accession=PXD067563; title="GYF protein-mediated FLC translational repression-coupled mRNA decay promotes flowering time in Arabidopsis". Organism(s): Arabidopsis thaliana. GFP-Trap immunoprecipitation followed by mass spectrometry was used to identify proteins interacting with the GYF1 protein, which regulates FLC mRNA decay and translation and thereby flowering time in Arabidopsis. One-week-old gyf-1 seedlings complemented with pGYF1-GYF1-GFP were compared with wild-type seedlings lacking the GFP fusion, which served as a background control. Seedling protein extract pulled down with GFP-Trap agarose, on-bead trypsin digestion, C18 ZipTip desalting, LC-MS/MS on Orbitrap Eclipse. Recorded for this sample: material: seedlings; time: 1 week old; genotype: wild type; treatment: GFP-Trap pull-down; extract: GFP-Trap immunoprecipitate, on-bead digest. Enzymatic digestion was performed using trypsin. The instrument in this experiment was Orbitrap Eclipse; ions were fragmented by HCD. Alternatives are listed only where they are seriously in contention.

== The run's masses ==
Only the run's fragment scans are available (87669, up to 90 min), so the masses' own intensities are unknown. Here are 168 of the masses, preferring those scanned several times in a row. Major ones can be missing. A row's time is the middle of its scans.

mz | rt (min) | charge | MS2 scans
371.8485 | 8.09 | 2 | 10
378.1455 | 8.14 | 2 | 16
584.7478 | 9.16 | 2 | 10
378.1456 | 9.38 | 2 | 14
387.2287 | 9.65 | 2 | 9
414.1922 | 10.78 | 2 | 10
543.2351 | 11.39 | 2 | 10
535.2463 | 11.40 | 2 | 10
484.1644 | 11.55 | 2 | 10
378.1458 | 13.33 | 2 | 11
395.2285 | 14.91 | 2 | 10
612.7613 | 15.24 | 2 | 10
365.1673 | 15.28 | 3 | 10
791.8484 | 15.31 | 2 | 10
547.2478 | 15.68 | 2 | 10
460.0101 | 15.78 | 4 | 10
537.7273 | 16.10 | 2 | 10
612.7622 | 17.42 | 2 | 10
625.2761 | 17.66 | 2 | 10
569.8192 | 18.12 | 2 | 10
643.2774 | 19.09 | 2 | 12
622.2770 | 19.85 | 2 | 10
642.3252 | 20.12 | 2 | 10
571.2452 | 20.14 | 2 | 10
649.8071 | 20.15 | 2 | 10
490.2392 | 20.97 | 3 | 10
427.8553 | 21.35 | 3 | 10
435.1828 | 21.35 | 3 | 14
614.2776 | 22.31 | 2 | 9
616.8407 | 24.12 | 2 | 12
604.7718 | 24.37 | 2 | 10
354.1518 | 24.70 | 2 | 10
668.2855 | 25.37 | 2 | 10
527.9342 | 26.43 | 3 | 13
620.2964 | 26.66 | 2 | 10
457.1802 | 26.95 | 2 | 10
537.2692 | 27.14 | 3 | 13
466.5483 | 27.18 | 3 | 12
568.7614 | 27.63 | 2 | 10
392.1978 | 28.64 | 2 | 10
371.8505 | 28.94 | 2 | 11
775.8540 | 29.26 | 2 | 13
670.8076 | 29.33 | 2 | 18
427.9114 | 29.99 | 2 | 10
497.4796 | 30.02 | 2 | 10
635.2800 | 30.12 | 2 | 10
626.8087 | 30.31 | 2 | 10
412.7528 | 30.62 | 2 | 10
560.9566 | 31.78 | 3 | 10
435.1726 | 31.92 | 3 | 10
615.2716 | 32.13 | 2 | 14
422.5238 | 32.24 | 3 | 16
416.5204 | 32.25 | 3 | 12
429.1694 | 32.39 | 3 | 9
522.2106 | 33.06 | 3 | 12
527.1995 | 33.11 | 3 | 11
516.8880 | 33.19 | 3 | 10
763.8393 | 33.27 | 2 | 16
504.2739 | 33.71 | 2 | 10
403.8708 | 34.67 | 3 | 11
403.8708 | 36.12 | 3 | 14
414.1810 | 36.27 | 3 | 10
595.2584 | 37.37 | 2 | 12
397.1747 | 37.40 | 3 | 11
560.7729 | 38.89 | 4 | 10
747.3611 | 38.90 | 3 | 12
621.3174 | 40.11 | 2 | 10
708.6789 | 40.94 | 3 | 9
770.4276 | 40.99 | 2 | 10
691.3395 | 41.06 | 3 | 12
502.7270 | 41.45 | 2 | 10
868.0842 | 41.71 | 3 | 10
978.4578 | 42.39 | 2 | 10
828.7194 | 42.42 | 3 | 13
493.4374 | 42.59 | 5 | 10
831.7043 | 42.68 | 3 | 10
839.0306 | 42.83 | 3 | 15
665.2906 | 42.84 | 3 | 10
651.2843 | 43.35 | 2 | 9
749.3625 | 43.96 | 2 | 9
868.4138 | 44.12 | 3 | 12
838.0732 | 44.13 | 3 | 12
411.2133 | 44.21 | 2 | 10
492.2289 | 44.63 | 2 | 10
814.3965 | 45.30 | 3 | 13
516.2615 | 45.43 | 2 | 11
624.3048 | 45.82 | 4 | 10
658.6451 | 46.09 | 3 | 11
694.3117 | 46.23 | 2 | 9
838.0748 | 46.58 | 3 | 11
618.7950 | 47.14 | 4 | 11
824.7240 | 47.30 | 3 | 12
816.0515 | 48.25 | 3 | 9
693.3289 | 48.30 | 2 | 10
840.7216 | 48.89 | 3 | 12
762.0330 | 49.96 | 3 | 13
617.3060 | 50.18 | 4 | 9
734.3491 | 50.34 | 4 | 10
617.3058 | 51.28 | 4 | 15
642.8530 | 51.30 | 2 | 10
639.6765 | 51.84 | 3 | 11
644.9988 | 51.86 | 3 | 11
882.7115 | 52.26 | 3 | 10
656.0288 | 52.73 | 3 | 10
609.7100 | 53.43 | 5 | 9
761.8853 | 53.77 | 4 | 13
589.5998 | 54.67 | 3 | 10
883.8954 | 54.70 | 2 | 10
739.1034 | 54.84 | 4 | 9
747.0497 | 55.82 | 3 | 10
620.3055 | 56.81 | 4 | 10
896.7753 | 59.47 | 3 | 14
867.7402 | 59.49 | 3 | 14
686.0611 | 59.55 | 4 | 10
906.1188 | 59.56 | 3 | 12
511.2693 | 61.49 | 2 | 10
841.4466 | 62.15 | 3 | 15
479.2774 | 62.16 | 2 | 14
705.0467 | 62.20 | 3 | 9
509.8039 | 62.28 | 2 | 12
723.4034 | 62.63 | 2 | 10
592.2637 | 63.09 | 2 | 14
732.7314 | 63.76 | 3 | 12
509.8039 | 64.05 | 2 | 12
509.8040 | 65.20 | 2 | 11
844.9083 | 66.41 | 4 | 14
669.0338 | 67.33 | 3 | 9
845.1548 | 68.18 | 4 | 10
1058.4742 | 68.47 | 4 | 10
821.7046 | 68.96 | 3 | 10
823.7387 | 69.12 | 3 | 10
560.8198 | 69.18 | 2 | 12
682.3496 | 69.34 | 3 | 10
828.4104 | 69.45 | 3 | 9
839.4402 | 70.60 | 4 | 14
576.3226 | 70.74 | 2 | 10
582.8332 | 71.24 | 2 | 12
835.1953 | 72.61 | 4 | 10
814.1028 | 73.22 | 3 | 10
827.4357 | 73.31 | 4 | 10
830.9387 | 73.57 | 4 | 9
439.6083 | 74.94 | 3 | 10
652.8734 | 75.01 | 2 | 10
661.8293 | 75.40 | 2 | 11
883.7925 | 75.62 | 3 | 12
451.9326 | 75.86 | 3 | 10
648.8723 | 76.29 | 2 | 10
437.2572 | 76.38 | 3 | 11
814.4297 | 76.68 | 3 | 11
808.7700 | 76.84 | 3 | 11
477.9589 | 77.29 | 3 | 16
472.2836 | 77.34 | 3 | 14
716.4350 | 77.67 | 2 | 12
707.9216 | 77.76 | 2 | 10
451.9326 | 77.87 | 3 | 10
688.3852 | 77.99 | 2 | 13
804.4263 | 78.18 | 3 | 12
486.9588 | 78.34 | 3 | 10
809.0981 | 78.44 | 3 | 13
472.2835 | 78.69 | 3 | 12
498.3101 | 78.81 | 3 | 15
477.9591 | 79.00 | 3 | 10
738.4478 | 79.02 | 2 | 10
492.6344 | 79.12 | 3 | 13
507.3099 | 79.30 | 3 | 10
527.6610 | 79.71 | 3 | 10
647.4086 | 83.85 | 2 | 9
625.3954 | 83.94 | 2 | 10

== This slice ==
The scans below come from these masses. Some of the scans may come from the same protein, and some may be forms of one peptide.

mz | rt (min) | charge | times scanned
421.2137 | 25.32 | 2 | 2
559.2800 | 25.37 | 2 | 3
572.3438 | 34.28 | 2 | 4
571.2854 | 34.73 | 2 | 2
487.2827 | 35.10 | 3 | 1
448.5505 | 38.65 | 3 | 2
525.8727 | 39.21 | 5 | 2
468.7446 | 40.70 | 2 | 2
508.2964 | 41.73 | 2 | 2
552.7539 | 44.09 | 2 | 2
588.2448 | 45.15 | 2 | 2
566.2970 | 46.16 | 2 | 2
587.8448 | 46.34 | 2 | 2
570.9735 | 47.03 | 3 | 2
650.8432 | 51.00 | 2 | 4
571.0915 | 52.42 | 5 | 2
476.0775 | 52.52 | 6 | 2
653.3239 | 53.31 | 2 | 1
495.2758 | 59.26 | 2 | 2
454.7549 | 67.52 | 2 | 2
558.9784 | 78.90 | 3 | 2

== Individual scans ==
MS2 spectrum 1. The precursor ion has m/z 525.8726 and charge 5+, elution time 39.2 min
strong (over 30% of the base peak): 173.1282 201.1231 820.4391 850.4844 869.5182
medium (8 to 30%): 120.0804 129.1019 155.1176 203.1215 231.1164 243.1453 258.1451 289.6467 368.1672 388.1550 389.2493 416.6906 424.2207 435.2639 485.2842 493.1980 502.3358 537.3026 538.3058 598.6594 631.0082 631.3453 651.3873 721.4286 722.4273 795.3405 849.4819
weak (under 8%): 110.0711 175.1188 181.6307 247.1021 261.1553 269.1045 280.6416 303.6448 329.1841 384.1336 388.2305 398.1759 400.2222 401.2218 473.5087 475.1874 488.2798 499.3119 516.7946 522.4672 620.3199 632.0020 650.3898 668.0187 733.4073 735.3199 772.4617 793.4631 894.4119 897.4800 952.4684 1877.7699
Possible sequences: {"HMHSLEPPYAHNDVKPGNVLLTR": "high"}
Marked peaks: {"imm H": 110.0711, "y1": 175.1188, "b4^2": 247.1021, "b2": 269.1045, "b5^2": 303.6448, "b6^2": 368.1672, "b3-18": 388.1550, "y3": 389.2493, "b7^2": 416.6906, "y8^2": 435.2639, "b4-18": 475.1874, "y13^3": 488.2798, "b4": 493.1980, "y9^2": 499.3119, "y4": 502.3358, "precursor-17^5": 522.4672, "y16^3": 598.6594, "y17^3": 631.0082, "y17^3+i": 631.3453, "b6": 735.3199, "y7": 772.4617, "y8": 869.5182, "y16^2": 897.4800}
Probable co-eluting peptide: SLGAAIIYNK (2+, m/z 525.30): b2 201.1231, b3 258.1451, y2 261.1553, b4 329.1841, y3 424.2207, y4 537.3026, y5 650.3898, y6 721.4286, y8 849.4819

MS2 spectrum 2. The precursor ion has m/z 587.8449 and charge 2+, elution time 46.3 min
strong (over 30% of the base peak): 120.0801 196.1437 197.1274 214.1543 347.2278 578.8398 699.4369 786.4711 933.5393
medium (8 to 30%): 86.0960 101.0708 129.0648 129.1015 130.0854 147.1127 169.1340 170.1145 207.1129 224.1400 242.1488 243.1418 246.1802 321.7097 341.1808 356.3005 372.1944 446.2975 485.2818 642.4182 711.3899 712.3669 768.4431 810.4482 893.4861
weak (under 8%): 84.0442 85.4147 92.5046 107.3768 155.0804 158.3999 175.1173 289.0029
Possible sequences: {"QIFSGPVVTVK": "high"}
Marked peaks: {"imm Q-17": 84.0442, "imm L/I": 86.0960, "a1": 101.0708, "imm F": 120.0801, "y1-18": 129.1015, "y1-17": 130.0854, "y1": 147.1127, "internal GP": 155.0804, "internal PV-28": 169.1340, "internal PV": 197.1274, "a2": 214.1543, "b2-18": 224.1400, "b2": 242.1488, "y2": 246.1802, "y6^2": 321.7097, "internal SGPV": 341.1808, "y3": 347.2278, "b3-17": 372.1944, "y4": 446.2975, "precursor-18^2": 578.8398, "y6": 642.4182, "y7": 699.4369, "b7-18": 711.3899, "b7-17": 712.3669, "y8": 786.4711, "b8-18": 810.4482, "y9": 933.5393}

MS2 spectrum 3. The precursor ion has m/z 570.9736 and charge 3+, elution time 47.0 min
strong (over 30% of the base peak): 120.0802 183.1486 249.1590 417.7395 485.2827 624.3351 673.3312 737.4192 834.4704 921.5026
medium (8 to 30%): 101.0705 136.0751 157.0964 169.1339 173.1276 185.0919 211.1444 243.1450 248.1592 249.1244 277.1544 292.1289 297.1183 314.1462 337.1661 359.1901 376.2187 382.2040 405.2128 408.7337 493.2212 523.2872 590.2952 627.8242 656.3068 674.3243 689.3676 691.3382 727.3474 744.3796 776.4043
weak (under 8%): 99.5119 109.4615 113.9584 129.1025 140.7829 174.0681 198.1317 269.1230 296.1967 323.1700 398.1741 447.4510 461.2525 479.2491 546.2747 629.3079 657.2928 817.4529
Possible sequences: {"IYQGQTVSPITFQTK": "high"}
Marked peaks: {"imm Q": 101.0705, "imm F": 120.0802, "y1-18": 129.1025, "imm Y": 136.0751, "internal SP-28": 157.0964, "internal PI-28": 183.1486, "internal SP": 185.0919, "internal PI": 211.1444, "y2": 248.1592, "internal TF": 249.1244, "a2": 249.1590, "b2": 277.1544, "internal YQ": 292.1289, "internal QGQ": 314.1462, "y3-17": 359.1901, "y3": 376.2187, "b3": 405.2128, "y7-18^2": 408.7337, "y7^2": 417.7395, "y8^2": 461.2525, "y4": 523.2872, "b5": 590.2952, "y5": 624.3351, "b6-18": 673.3312, "b6": 691.3382, "y6": 737.4192, "y7": 834.4704, "y8": 921.5026}

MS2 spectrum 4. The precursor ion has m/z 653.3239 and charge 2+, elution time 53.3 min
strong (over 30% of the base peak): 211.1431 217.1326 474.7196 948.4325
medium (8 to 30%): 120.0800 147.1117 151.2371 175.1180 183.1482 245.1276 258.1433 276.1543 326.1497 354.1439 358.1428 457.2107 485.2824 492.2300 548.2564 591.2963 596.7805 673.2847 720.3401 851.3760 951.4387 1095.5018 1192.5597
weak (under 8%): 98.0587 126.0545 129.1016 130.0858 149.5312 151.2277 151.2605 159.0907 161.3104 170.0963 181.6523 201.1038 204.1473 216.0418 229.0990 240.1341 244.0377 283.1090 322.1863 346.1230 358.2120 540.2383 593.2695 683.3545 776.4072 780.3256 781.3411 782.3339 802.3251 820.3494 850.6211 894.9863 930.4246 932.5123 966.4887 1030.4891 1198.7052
Possible sequences: {"IPFPMEVTDEK": "high"}
Marked peaks: {"imm F": 120.0800, "y1-18": 129.1016, "y1-17": 130.0858, "y1": 147.1117, "a2": 183.1482, "internal PM-28": 201.1038, "b2": 211.1431, "internal PF-28": 217.1326, "internal PM": 229.0990, "internal PF": 245.1276, "y2-18": 258.1433, "y2": 276.1543, "internal TDE": 346.1230, "internal PME": 358.1428, "b3": 358.2120, "internal PMEV": 457.2107, "y8^2": 474.7196, "y4": 492.2300, "y9^2": 548.2564, "y5": 591.2963, "y10^2": 596.7805, "internal PMEVTD": 673.2847, "y6": 720.3401, "y7": 851.3760, "y8-18": 930.4246, "y8": 948.4325, "b9": 1030.4891, "y9": 1095.5018, "y10": 1192.5597}

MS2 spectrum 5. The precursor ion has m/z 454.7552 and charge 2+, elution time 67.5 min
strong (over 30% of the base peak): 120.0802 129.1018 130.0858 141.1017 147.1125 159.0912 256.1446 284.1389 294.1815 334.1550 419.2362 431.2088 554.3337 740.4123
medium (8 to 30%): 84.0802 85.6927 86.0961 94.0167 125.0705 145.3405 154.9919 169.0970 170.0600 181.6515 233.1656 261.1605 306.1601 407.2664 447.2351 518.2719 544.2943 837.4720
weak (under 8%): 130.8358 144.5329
Possible sequences: {"APWFLFK": "high"}
Marked peaks: {"imm K-17": 84.0802, "imm L/I": 86.0961, "imm F": 120.0802, "y1-18": 129.1018, "y1-17": 130.0858, "a2": 141.1017, "y1": 147.1125, "imm W": 159.0912, "b2": 169.0970, "internal FL-28": 233.1656, "internal PW-28": 256.1446, "internal FL": 261.1605, "internal PW": 284.1389, "y2": 294.1815, "internal WF-28": 306.1601, "internal WF": 334.1550, "y3": 407.2664, "y6^2": 419.2362, "internal PWF": 431.2088, "internal PWFL": 544.2943, "y4": 554.3337, "y5": 740.4123, "y6": 837.4720}

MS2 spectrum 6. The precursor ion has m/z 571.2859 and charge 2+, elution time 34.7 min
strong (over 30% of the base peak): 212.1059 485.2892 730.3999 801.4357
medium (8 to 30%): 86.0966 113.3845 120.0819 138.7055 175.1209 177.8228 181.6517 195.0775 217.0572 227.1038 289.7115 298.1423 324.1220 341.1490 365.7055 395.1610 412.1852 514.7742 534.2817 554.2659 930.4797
Possible sequences: {"NPEAPVMLDR": "fairly high"}
Marked peaks: {"imm L/I": 86.0966, "y1": 175.1209, "b2-17": 195.0775, "b2": 212.1059, "internal PE": 227.1038, "internal PEA": 298.1423, "b3-17": 324.1220, "b3": 341.1490, "y6^2": 365.7055, "b4-17": 395.1610, "b4": 412.1852, "y4": 534.2817, "y6": 730.3999, "y7": 801.4357, "y8": 930.4797}

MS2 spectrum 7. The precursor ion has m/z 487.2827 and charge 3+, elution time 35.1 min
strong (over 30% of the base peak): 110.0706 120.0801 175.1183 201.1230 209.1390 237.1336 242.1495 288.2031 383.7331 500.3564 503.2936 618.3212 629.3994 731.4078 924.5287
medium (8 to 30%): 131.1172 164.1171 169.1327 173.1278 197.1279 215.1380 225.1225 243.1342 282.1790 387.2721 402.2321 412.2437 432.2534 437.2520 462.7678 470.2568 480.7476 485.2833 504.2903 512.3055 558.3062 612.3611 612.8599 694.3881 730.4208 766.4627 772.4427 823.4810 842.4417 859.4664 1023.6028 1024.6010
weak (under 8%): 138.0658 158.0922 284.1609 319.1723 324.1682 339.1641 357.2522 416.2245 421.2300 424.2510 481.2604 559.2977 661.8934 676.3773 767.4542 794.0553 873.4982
Possible sequences: {"HVSLVTGHEIVIR": "high"}
Marked peaks: {"imm H": 110.0706, "y1-17": 158.0922, "internal SL-28": 173.1278, "y1": 175.1183, "internal SL": 201.1230, "a2": 209.1390, "internal EI-28": 215.1380, "internal EI-18": 225.1225, "b2": 237.1336, "internal EI": 243.1342, "y2": 288.2031, "b3": 324.1682, "y6^2": 383.7331, "y3": 387.2721, "y7^2": 412.2437, "b8^2": 416.2245, "b4": 437.2520, "y8^2": 462.7678, "b9^2": 480.7476, "y4": 500.3564, "y9-18^2": 503.2936, "y9^2": 512.3055, "y11^2": 612.3611, "y11^2+i": 612.8599, "y5": 629.3994, "y12^2": 661.8934, "b7-18": 676.3773, "b7": 694.3881, "precursor^2": 730.4208, "y6": 766.4627, "y7": 823.4810, "y8": 924.5287, "y9": 1023.6028, "y9+i": 1024.6010}

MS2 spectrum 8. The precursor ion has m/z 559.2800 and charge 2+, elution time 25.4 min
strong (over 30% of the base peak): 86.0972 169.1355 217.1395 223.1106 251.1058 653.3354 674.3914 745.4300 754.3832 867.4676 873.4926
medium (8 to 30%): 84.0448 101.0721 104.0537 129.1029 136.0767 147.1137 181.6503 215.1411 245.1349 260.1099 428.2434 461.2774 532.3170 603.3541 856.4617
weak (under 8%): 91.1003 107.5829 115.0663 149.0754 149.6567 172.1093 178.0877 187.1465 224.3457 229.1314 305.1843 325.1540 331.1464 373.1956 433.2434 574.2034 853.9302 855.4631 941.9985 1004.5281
Possible sequences: {"SYITGYQASK": "high"}
Marked peaks: {"imm Q-17": 84.0448, "imm L/I": 86.0972, "imm Q": 101.0721, "y1-18": 129.1029, "imm Y": 136.0767, "y1": 147.1137, "a2": 223.1106, "b2": 251.1058, "y3": 305.1843, "y4": 433.2434, "y6": 653.3354, "y7": 754.3832, "y8": 867.4676}
Probable co-eluting peptide: IMQAAAASNLK (2+, m/z 559.31): b2 245.1349, b3 373.1956, y4 461.2774, y5 532.3170, y6 603.3541, y7 674.3914, y8 745.4300, y9 873.4926, y10 1004.5281

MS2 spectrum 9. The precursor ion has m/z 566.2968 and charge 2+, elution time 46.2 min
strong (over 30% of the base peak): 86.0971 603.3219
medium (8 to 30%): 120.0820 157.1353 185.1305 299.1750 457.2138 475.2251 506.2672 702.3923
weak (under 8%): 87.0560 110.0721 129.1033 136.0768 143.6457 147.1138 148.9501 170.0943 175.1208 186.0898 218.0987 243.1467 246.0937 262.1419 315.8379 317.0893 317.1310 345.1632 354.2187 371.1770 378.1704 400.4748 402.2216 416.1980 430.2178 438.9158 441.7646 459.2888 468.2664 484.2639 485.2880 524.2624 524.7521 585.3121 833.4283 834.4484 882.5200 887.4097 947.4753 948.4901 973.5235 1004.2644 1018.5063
Possible sequences: {"IANMVPPFDK": "high"}
Marked peaks: {"imm L/I": 86.0971, "imm N": 87.0560, "imm F": 120.0820, "y1-18": 129.1033, "y1": 147.1138, "a2": 157.1353, "b2": 185.1305, "internal AN": 186.0898, "internal NM-28": 218.0987, "internal NM": 246.0937, "y2": 262.1419, "b3": 299.1750, "internal ANM": 317.1310, "internal NMV": 345.1632, "a4": 402.2216, "internal ANMV": 416.1980, "b4": 430.2178, "internal PPFD": 457.2138, "y4": 506.2672, "y5-18": 585.3121, "y5": 603.3219, "y6": 702.3923, "y7": 833.4283, "y8": 947.4753, "y9": 1018.5063}

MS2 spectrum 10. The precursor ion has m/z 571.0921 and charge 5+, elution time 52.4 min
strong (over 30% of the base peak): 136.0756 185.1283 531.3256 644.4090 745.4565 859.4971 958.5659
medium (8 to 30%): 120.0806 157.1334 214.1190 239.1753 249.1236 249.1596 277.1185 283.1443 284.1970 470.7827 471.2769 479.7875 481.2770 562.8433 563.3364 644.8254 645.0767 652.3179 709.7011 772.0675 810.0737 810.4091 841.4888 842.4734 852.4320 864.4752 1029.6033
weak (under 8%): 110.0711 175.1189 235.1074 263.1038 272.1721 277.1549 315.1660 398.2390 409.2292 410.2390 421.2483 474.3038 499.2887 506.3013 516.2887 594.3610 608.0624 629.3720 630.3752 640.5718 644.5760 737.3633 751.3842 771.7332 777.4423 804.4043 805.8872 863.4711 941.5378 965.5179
Possible sequences: {"LYFDSVGHYSRPDVLHLTVNEHPR": "high"}
Marked peaks: {"imm H": 110.0711, "imm F": 120.0806, "imm Y": 136.0756, "y1": 175.1189, "a2": 249.1596, "y2": 272.1721, "b2": 277.1549, "internal TVN": 315.1660, "y3": 409.2292, "y5": 652.3179, "y18^3": 709.7011, "y6": 751.3842, "y20^3": 771.7332, "y20^3+i": 772.0675, "y21^3": 810.0737, "y21^3+i": 810.4091, "y7": 852.4320, "y8": 965.5179}
Probable co-eluting peptide: LAVNTIGSLVR (2+, m/z 571.85): b2 185.1283, b3 284.1970, b4 398.2390, y4 474.3038, b5 499.2887, y5 531.3256, y6 644.4090, y7 745.4565, y8 859.4971, y9 958.5659, y10 1029.6033

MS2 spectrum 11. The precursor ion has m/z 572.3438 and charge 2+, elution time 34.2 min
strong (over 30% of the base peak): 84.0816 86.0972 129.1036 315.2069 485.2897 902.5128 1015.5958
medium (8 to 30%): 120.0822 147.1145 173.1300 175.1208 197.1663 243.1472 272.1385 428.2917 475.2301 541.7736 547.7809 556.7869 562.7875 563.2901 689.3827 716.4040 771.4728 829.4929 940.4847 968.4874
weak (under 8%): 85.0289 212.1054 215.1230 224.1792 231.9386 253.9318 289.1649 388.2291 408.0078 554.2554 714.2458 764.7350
Possible sequences: {"KIMTEILPAK": "high"}
Marked peaks: {"imm K-17": 84.0816, "imm L/I": 86.0972, "y1-18": 129.1036, "y1": 147.1145, "b2-18": 224.1792, "y3": 315.2069, "y4": 428.2917, "internal IMTE": 475.2301, "b6": 716.4040, "y7": 771.4728, "b7": 829.4929, "y8": 902.5128, "y9": 1015.5958}

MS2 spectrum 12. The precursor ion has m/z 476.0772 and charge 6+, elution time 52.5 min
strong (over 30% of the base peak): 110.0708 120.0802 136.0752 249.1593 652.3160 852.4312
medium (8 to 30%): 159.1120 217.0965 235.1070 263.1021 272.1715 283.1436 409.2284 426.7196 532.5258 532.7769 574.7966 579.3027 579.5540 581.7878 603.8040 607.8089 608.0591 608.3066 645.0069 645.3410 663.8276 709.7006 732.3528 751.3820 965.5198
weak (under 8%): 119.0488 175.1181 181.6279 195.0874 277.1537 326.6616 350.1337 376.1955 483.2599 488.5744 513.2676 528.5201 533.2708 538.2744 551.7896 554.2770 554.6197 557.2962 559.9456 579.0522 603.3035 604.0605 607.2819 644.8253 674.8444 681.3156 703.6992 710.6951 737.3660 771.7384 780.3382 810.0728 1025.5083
The same neutral mass as scan 10, at another charge and at about the same time. Shared peaks include scan 10's y3, y5, y6, y7, y8, y18^3, y20^3 and y21^3.
Possible sequences: {"LYFDSVGHYSRPDVLHLTVNEHPR": "high"}
Marked peaks: {"imm H": 110.0708, "imm F": 120.0802, "imm Y": 136.0752, "y1": 175.1181, "internal GH": 195.0874, "internal FD-28": 235.1070, "a2": 249.1593, "internal FD": 263.1021, "y2": 272.1715, "b2": 277.1537, "y5^2": 326.6616, "internal FDS": 350.1337, "y6^2": 376.1955, "y3": 409.2284, "y7^2": 426.7196, "y8^2": 483.2599, "y4": 538.2744, "y9^2": 551.7896, "y16^3": 645.0069, "y16^3+i": 645.3410, "y5": 652.3160, "y18^3": 709.7006, "y6": 751.3820, "y20^3": 771.7384, "y21^3": 810.0728, "y7": 852.4312, "y8": 965.5198}

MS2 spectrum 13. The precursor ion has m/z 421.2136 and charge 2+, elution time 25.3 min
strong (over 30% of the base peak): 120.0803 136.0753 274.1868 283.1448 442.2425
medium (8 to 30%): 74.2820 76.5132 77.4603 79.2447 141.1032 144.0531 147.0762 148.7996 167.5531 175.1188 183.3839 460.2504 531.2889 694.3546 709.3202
Possible sequences: {"FYAADVR": "high"}
Marked peaks: {"imm F": 120.0803, "imm Y": 136.0753, "y1": 175.1188, "y2": 274.1868, "a2": 283.1448, "y4-18": 442.2425, "y4": 460.2504, "y5": 531.2889, "y6": 694.3546}

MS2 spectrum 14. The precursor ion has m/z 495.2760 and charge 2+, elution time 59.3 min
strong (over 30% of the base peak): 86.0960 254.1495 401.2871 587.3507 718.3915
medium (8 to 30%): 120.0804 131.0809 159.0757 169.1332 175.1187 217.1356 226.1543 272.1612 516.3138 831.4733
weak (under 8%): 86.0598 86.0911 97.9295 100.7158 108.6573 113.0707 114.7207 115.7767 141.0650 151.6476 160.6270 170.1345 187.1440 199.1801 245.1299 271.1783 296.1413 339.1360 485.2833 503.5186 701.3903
Possible sequences: {"GTLMADLLR": "high"}
Marked peaks: {"imm L/I": 86.0960, "a2": 131.0809, "b2-18": 141.0650, "b2": 159.0757, "y1": 175.1187, "internal LM-28": 217.1356, "internal LM": 245.1299, "b3-18": 254.1495, "y2-17": 271.1783, "b3": 272.1612, "y3": 401.2871, "y4": 516.3138, "y5": 587.3507, "y6": 718.3915, "y7": 831.4733}

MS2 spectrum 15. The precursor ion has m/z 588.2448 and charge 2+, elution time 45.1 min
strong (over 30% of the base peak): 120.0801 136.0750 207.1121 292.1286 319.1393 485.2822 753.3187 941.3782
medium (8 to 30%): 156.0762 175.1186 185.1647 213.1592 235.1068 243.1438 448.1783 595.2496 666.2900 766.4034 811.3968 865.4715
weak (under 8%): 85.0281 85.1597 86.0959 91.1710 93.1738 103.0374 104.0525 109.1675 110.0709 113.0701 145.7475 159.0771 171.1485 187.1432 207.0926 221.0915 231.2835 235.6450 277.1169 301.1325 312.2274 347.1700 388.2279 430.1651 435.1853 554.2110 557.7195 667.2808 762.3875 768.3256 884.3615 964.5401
Possible sequences: {"AYGMSAFEYH": "high"}
Marked peaks: {"imm M": 104.0525, "imm H": 110.0709, "imm F": 120.0801, "imm Y": 136.0750, "y1": 156.0762, "internal SA": 159.0771, "a2": 207.1121, "internal YG": 221.0915, "b2": 235.1068, "internal FE": 277.1169, "b3": 292.1286, "y2": 319.1393, "internal SAFE": 435.1853, "y3": 448.1783, "y4": 595.2496, "y5": 666.2900, "y6": 753.3187, "y7": 884.3615, "y8": 941.3782}

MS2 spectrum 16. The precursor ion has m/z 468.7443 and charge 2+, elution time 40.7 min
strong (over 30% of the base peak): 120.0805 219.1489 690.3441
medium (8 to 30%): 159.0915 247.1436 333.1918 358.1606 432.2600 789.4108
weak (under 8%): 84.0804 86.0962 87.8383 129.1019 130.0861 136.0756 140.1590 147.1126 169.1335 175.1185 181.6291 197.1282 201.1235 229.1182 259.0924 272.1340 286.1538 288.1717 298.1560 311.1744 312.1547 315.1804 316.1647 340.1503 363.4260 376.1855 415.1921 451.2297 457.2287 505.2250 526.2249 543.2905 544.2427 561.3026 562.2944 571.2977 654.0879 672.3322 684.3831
Possible sequences: {"FVEEVWK": "high"}
Marked peaks: {"imm K-17": 84.0804, "imm F": 120.0805, "y1-18": 129.1019, "y1-17": 130.0861, "y1": 147.1126, "imm W": 159.0915, "internal VE-28": 201.1235, "a2": 219.1489, "internal VE": 229.1182, "b2": 247.1436, "internal EE": 259.0924, "internal VW": 286.1538, "y2-18": 315.1804, "y2-17": 316.1647, "y2": 333.1918, "internal VEE-18": 340.1503, "internal VEE": 358.1606, "b3": 376.1855, "y3": 432.2600, "internal VEEV": 457.2287, "b4": 505.2250, "y4-18": 543.2905, "internal EEVW": 544.2427, "y4": 561.3026, "y5-18": 672.3322, "y5": 690.3441, "y6": 789.4108}

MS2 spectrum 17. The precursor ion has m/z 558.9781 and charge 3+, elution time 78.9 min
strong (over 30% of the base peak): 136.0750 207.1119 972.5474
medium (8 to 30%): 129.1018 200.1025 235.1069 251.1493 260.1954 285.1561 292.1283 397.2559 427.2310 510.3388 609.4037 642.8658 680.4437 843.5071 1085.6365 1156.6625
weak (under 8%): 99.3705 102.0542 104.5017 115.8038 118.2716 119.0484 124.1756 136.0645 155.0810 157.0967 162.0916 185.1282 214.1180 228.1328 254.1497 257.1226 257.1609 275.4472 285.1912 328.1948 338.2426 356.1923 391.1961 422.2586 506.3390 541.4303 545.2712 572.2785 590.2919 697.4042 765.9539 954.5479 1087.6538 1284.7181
Possible sequences: {"YAGVGAAIEYAVLHLK": "high"}
Marked peaks: {"imm E": 102.0542, "y1-18": 129.1018, "imm Y": 136.0750, "internal GV": 157.0967, "internal AI": 185.1282, "internal GAA": 200.1025, "a2": 207.1119, "internal GVG": 214.1180, "internal AGV": 228.1328, "b2": 235.1069, "internal LH": 251.1493, "y2": 260.1954, "internal AGVG": 285.1561, "b3": 292.1283, "b4": 391.1961, "y3": 397.2559, "y7^2": 422.2586, "y4": 510.3388, "b7-18": 572.2785, "b7": 590.2919, "y5": 609.4037, "y12^2": 642.8658, "y6": 680.4437, "y7": 843.5071, "y8-18": 954.5479, "y8": 972.5474, "y9": 1085.6365, "y10": 1156.6625, "y12": 1284.7181}

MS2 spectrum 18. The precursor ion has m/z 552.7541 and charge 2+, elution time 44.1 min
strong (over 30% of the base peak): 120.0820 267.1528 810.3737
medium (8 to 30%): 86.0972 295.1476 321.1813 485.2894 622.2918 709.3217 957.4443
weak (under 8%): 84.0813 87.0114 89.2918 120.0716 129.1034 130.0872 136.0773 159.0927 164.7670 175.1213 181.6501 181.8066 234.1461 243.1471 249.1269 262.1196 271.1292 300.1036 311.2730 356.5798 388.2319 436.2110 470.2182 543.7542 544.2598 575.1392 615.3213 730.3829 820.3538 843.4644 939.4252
Possible sequences: {"FFTSWDSSK": "high"}
Marked peaks: {"imm K-17": 84.0813, "imm F": 120.0820, "y1-18": 129.1034, "y1-17": 130.0872, "imm W": 159.0927, "y2": 234.1461, "internal FT": 249.1269, "a2": 267.1528, "b2": 295.1476, "y3": 321.1813, "y4": 436.2110, "y8-18^2": 470.2182, "precursor-18^2": 543.7542, "precursor-18^2+i": 544.2598, "y5": 622.2918, "y6": 709.3217, "y7": 810.3737, "y8-18": 939.4252, "y8": 957.4443}

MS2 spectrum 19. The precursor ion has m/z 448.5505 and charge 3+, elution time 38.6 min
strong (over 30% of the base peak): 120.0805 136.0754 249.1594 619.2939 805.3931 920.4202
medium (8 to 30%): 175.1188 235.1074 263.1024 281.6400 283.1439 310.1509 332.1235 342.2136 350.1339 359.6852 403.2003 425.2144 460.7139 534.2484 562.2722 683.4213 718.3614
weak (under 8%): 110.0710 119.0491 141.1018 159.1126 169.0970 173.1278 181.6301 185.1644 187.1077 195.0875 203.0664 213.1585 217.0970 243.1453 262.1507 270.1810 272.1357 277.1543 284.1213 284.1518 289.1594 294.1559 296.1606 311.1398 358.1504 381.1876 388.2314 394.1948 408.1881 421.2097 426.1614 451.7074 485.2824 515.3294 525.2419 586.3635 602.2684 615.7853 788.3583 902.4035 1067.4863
Possible sequences: {"LYFDSVGHYSR": "high"}
Marked peaks: {"imm H": 110.0710, "imm F": 120.0805, "imm Y": 136.0754, "internal SV-28": 159.1126, "internal SV-18": 169.0970, "y1": 175.1188, "internal SV": 187.1077, "internal GH": 195.0875, "internal DS": 203.0664, "internal FD-28": 235.1074, "a2": 249.1594, "y2": 262.1507, "internal FD": 263.1024, "b2": 277.1543, "y4^2": 281.6400, "internal YF-28": 283.1439, "internal VGH": 294.1559, "y5^2": 310.1509, "internal YF": 311.1398, "internal FDS-18": 332.1235, "internal FDS": 350.1339, "internal GHY": 358.1504, "y6^2": 359.6852, "internal SVGH": 381.1876, "y7-18^2": 394.1948, "y7^2": 403.2003, "y3-17": 408.1881, "y3": 425.2144, "y8-18^2": 451.7074, "y8^2": 460.7139, "y9-18^2": 525.2419, "y9^2": 534.2484, "y4": 562.2722, "y5-17": 602.2684, "y10^2": 615.7853, "y5": 619.2939, "y6": 718.3614, "y7": 805.3931, "y8-18": 902.4035, "y8": 920.4202, "y9": 1067.4863}

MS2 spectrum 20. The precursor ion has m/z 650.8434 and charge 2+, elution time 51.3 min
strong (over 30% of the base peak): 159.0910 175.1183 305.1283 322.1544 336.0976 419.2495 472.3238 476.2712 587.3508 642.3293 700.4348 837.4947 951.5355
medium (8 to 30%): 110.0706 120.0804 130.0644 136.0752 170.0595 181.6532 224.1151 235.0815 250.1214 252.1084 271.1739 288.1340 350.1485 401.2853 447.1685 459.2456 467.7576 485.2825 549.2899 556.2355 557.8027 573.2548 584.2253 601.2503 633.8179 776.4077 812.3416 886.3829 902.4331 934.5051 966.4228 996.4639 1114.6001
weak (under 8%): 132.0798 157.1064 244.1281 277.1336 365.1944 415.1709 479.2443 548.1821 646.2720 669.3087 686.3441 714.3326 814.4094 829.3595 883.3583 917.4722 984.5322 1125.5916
Possible sequences: {"WYNHIDALLR": "high"}
Marked peaks: {"imm H": 110.0706, "imm Y": 136.0752, "y1-18": 157.1064, "imm W": 159.0910, "y1": 175.1183, "internal NH-28": 224.1151, "internal NH": 252.1084, "y2-17": 271.1739, "a2": 322.1544, "b2": 350.1485, "internal NHI": 365.1944, "y3": 401.2853, "internal YNH": 415.1709, "y7^2": 419.2495, "b3-17": 447.1685, "y8-17^2": 467.7576, "y4": 472.3238, "y8^2": 476.2712, "y9-17^2": 549.2899, "y9^2": 557.8027, "a4": 573.2548, "b4-17": 584.2253, "y5": 587.3508, "b4": 601.2503, "precursor-17^2": 642.3293, "a5": 686.3441, "y6": 700.4348, "b5": 714.3326, "b6-17": 812.3416, "b6": 829.3595, "y7": 837.4947, "y8-17": 934.5051, "y8": 951.5355, "b8-17": 996.4639, "y9": 1114.6001}

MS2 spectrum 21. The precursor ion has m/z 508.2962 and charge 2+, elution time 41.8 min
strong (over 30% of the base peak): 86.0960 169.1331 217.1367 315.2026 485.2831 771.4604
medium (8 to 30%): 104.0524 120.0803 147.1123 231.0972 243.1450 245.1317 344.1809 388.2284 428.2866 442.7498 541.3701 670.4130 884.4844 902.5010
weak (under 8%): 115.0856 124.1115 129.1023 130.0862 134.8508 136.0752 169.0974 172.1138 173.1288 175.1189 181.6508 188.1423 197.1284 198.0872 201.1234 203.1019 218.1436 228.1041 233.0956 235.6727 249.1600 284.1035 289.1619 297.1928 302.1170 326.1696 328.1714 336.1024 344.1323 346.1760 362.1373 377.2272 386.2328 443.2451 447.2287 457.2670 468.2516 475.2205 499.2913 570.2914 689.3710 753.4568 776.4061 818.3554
Compared with scan 11, the neutral mass is about 128.10 Da lighter. Shared peaks include scan 11's y1, y3, y4, y7 and y8.
Possible sequences: {"IMTEILPAK": "high"}
Marked peaks: {"imm L/I": 86.0960, "imm M": 104.0524, "y1-18": 129.1023, "y1-17": 130.0862, "y1": 147.1123, "internal PA": 169.0974, "y2-17": 201.1234, "internal TE-28": 203.1019, "a2": 217.1367, "internal TE": 231.0972, "internal MT": 233.0956, "b2": 245.1317, "y3-18": 297.1928, "y3": 315.2026, "internal TEI-18": 326.1696, "b3-18": 328.1714, "internal TEI": 344.1809, "b3": 346.1760, "internal MTE": 362.1373, "y7-18^2": 377.2272, "y7^2": 386.2328, "y4": 428.2866, "y8-18^2": 442.7498, "y8-17^2": 443.2451, "a4": 447.2287, "internal TEIL": 457.2670, "b4": 475.2205, "precursor-18^2": 499.2913, "y5": 541.3701, "b5-18": 570.2914, "y6": 670.4130, "y7-18": 753.4568, "y7": 771.4604, "y8-18": 884.4844, "y8": 902.5010}

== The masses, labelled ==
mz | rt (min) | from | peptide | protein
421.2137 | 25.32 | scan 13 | FYAADVR | GPAT4 (or a close relative)
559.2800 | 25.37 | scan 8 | SYITGYQASK | At1g30230 (or a close relative)
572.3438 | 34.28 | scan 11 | KIMTEILPAK | MSRA3
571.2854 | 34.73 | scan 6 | NPEAPVMLDR | OMT1
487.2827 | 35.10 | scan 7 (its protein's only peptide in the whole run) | HVSLVTGHEIVIR | PCMP-H90 (rests on one peptide)
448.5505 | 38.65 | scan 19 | LYFDSVGHYSR | NIT1 (or a close relative)
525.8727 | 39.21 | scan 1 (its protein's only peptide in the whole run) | HMHSLEPPYAHNDVKPGNVLLTR | non-specific serine/threonine protein kinase (A0A178UQ32) (rests on one peptide)
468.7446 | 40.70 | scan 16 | FVEEVWK | UGT74B1
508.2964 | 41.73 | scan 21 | IMTEILPAK | MSRA3
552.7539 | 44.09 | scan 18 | FFTSWDSSK | VLN4
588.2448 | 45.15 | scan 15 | AYGMSAFEYH | OMT1
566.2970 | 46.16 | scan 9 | IANMVPPFDK | BCA2 (or a close relative)
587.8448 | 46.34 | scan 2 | QIFSGPVVTVK | At3g02770 (or a close relative)
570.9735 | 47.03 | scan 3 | IYQGQTVSPITFQTK | STR1
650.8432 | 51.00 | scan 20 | WYNHIDALLR | At1g30230
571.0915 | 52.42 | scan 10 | LYFDSVGHYSRPDVLHLTVNEHPR | NIT1
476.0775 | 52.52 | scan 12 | LYFDSVGHYSRPDVLHLTVNEHPR | NIT1
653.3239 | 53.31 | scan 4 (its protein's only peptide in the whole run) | IPFPMEVTDEK | GLUTRBP (rests on one peptide)
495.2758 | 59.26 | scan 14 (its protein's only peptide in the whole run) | GTLMADLLR | Protein arginine methyltransferase NDUFAF7 (A0A178VC13) (rests on one peptide)
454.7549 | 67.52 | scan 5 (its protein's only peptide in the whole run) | APWFLFK | OVA1 (rests on one peptide)
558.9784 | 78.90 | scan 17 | YAGVGAAIEYAVLHLK | BCA2

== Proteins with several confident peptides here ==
- Scans 6 and 15: 2 peptides of Flavone 3'-O-methyltransferase 1 (OMT1, Q9FK25). These scans cover residues 68-77 and 155-164 of its 363 residues.
- Scans 8 and 20: 2 peptides of Elongation factor 1-delta 1 (At1g30230, P48006). These scans cover residues 24-33 and 56-65 of its 231 residues. 1 of the peptides could also come from a close relative.
- Scans 9 and 17: 2 peptides of Beta carbonic anhydrase 2, chloroplastic (BCA2, P42737). These scans cover residues 186-195 and 198-213 of its 331 residues. 1 of the peptides could also come from a close relative.
- Scans 10, 12 and 19: 2 peptides of Nitrilase 1 (NIT1, P32961). These scans cover residues 305-328 of its 346 residues. 1 of the peptides could also come from a close relative.
- Scans 11 and 21: 2 peptides of Peptide methionine sulfoxide reductase A3 (MSRA3, Q9LY14). These scans cover residues 156-165 of its 202 residues.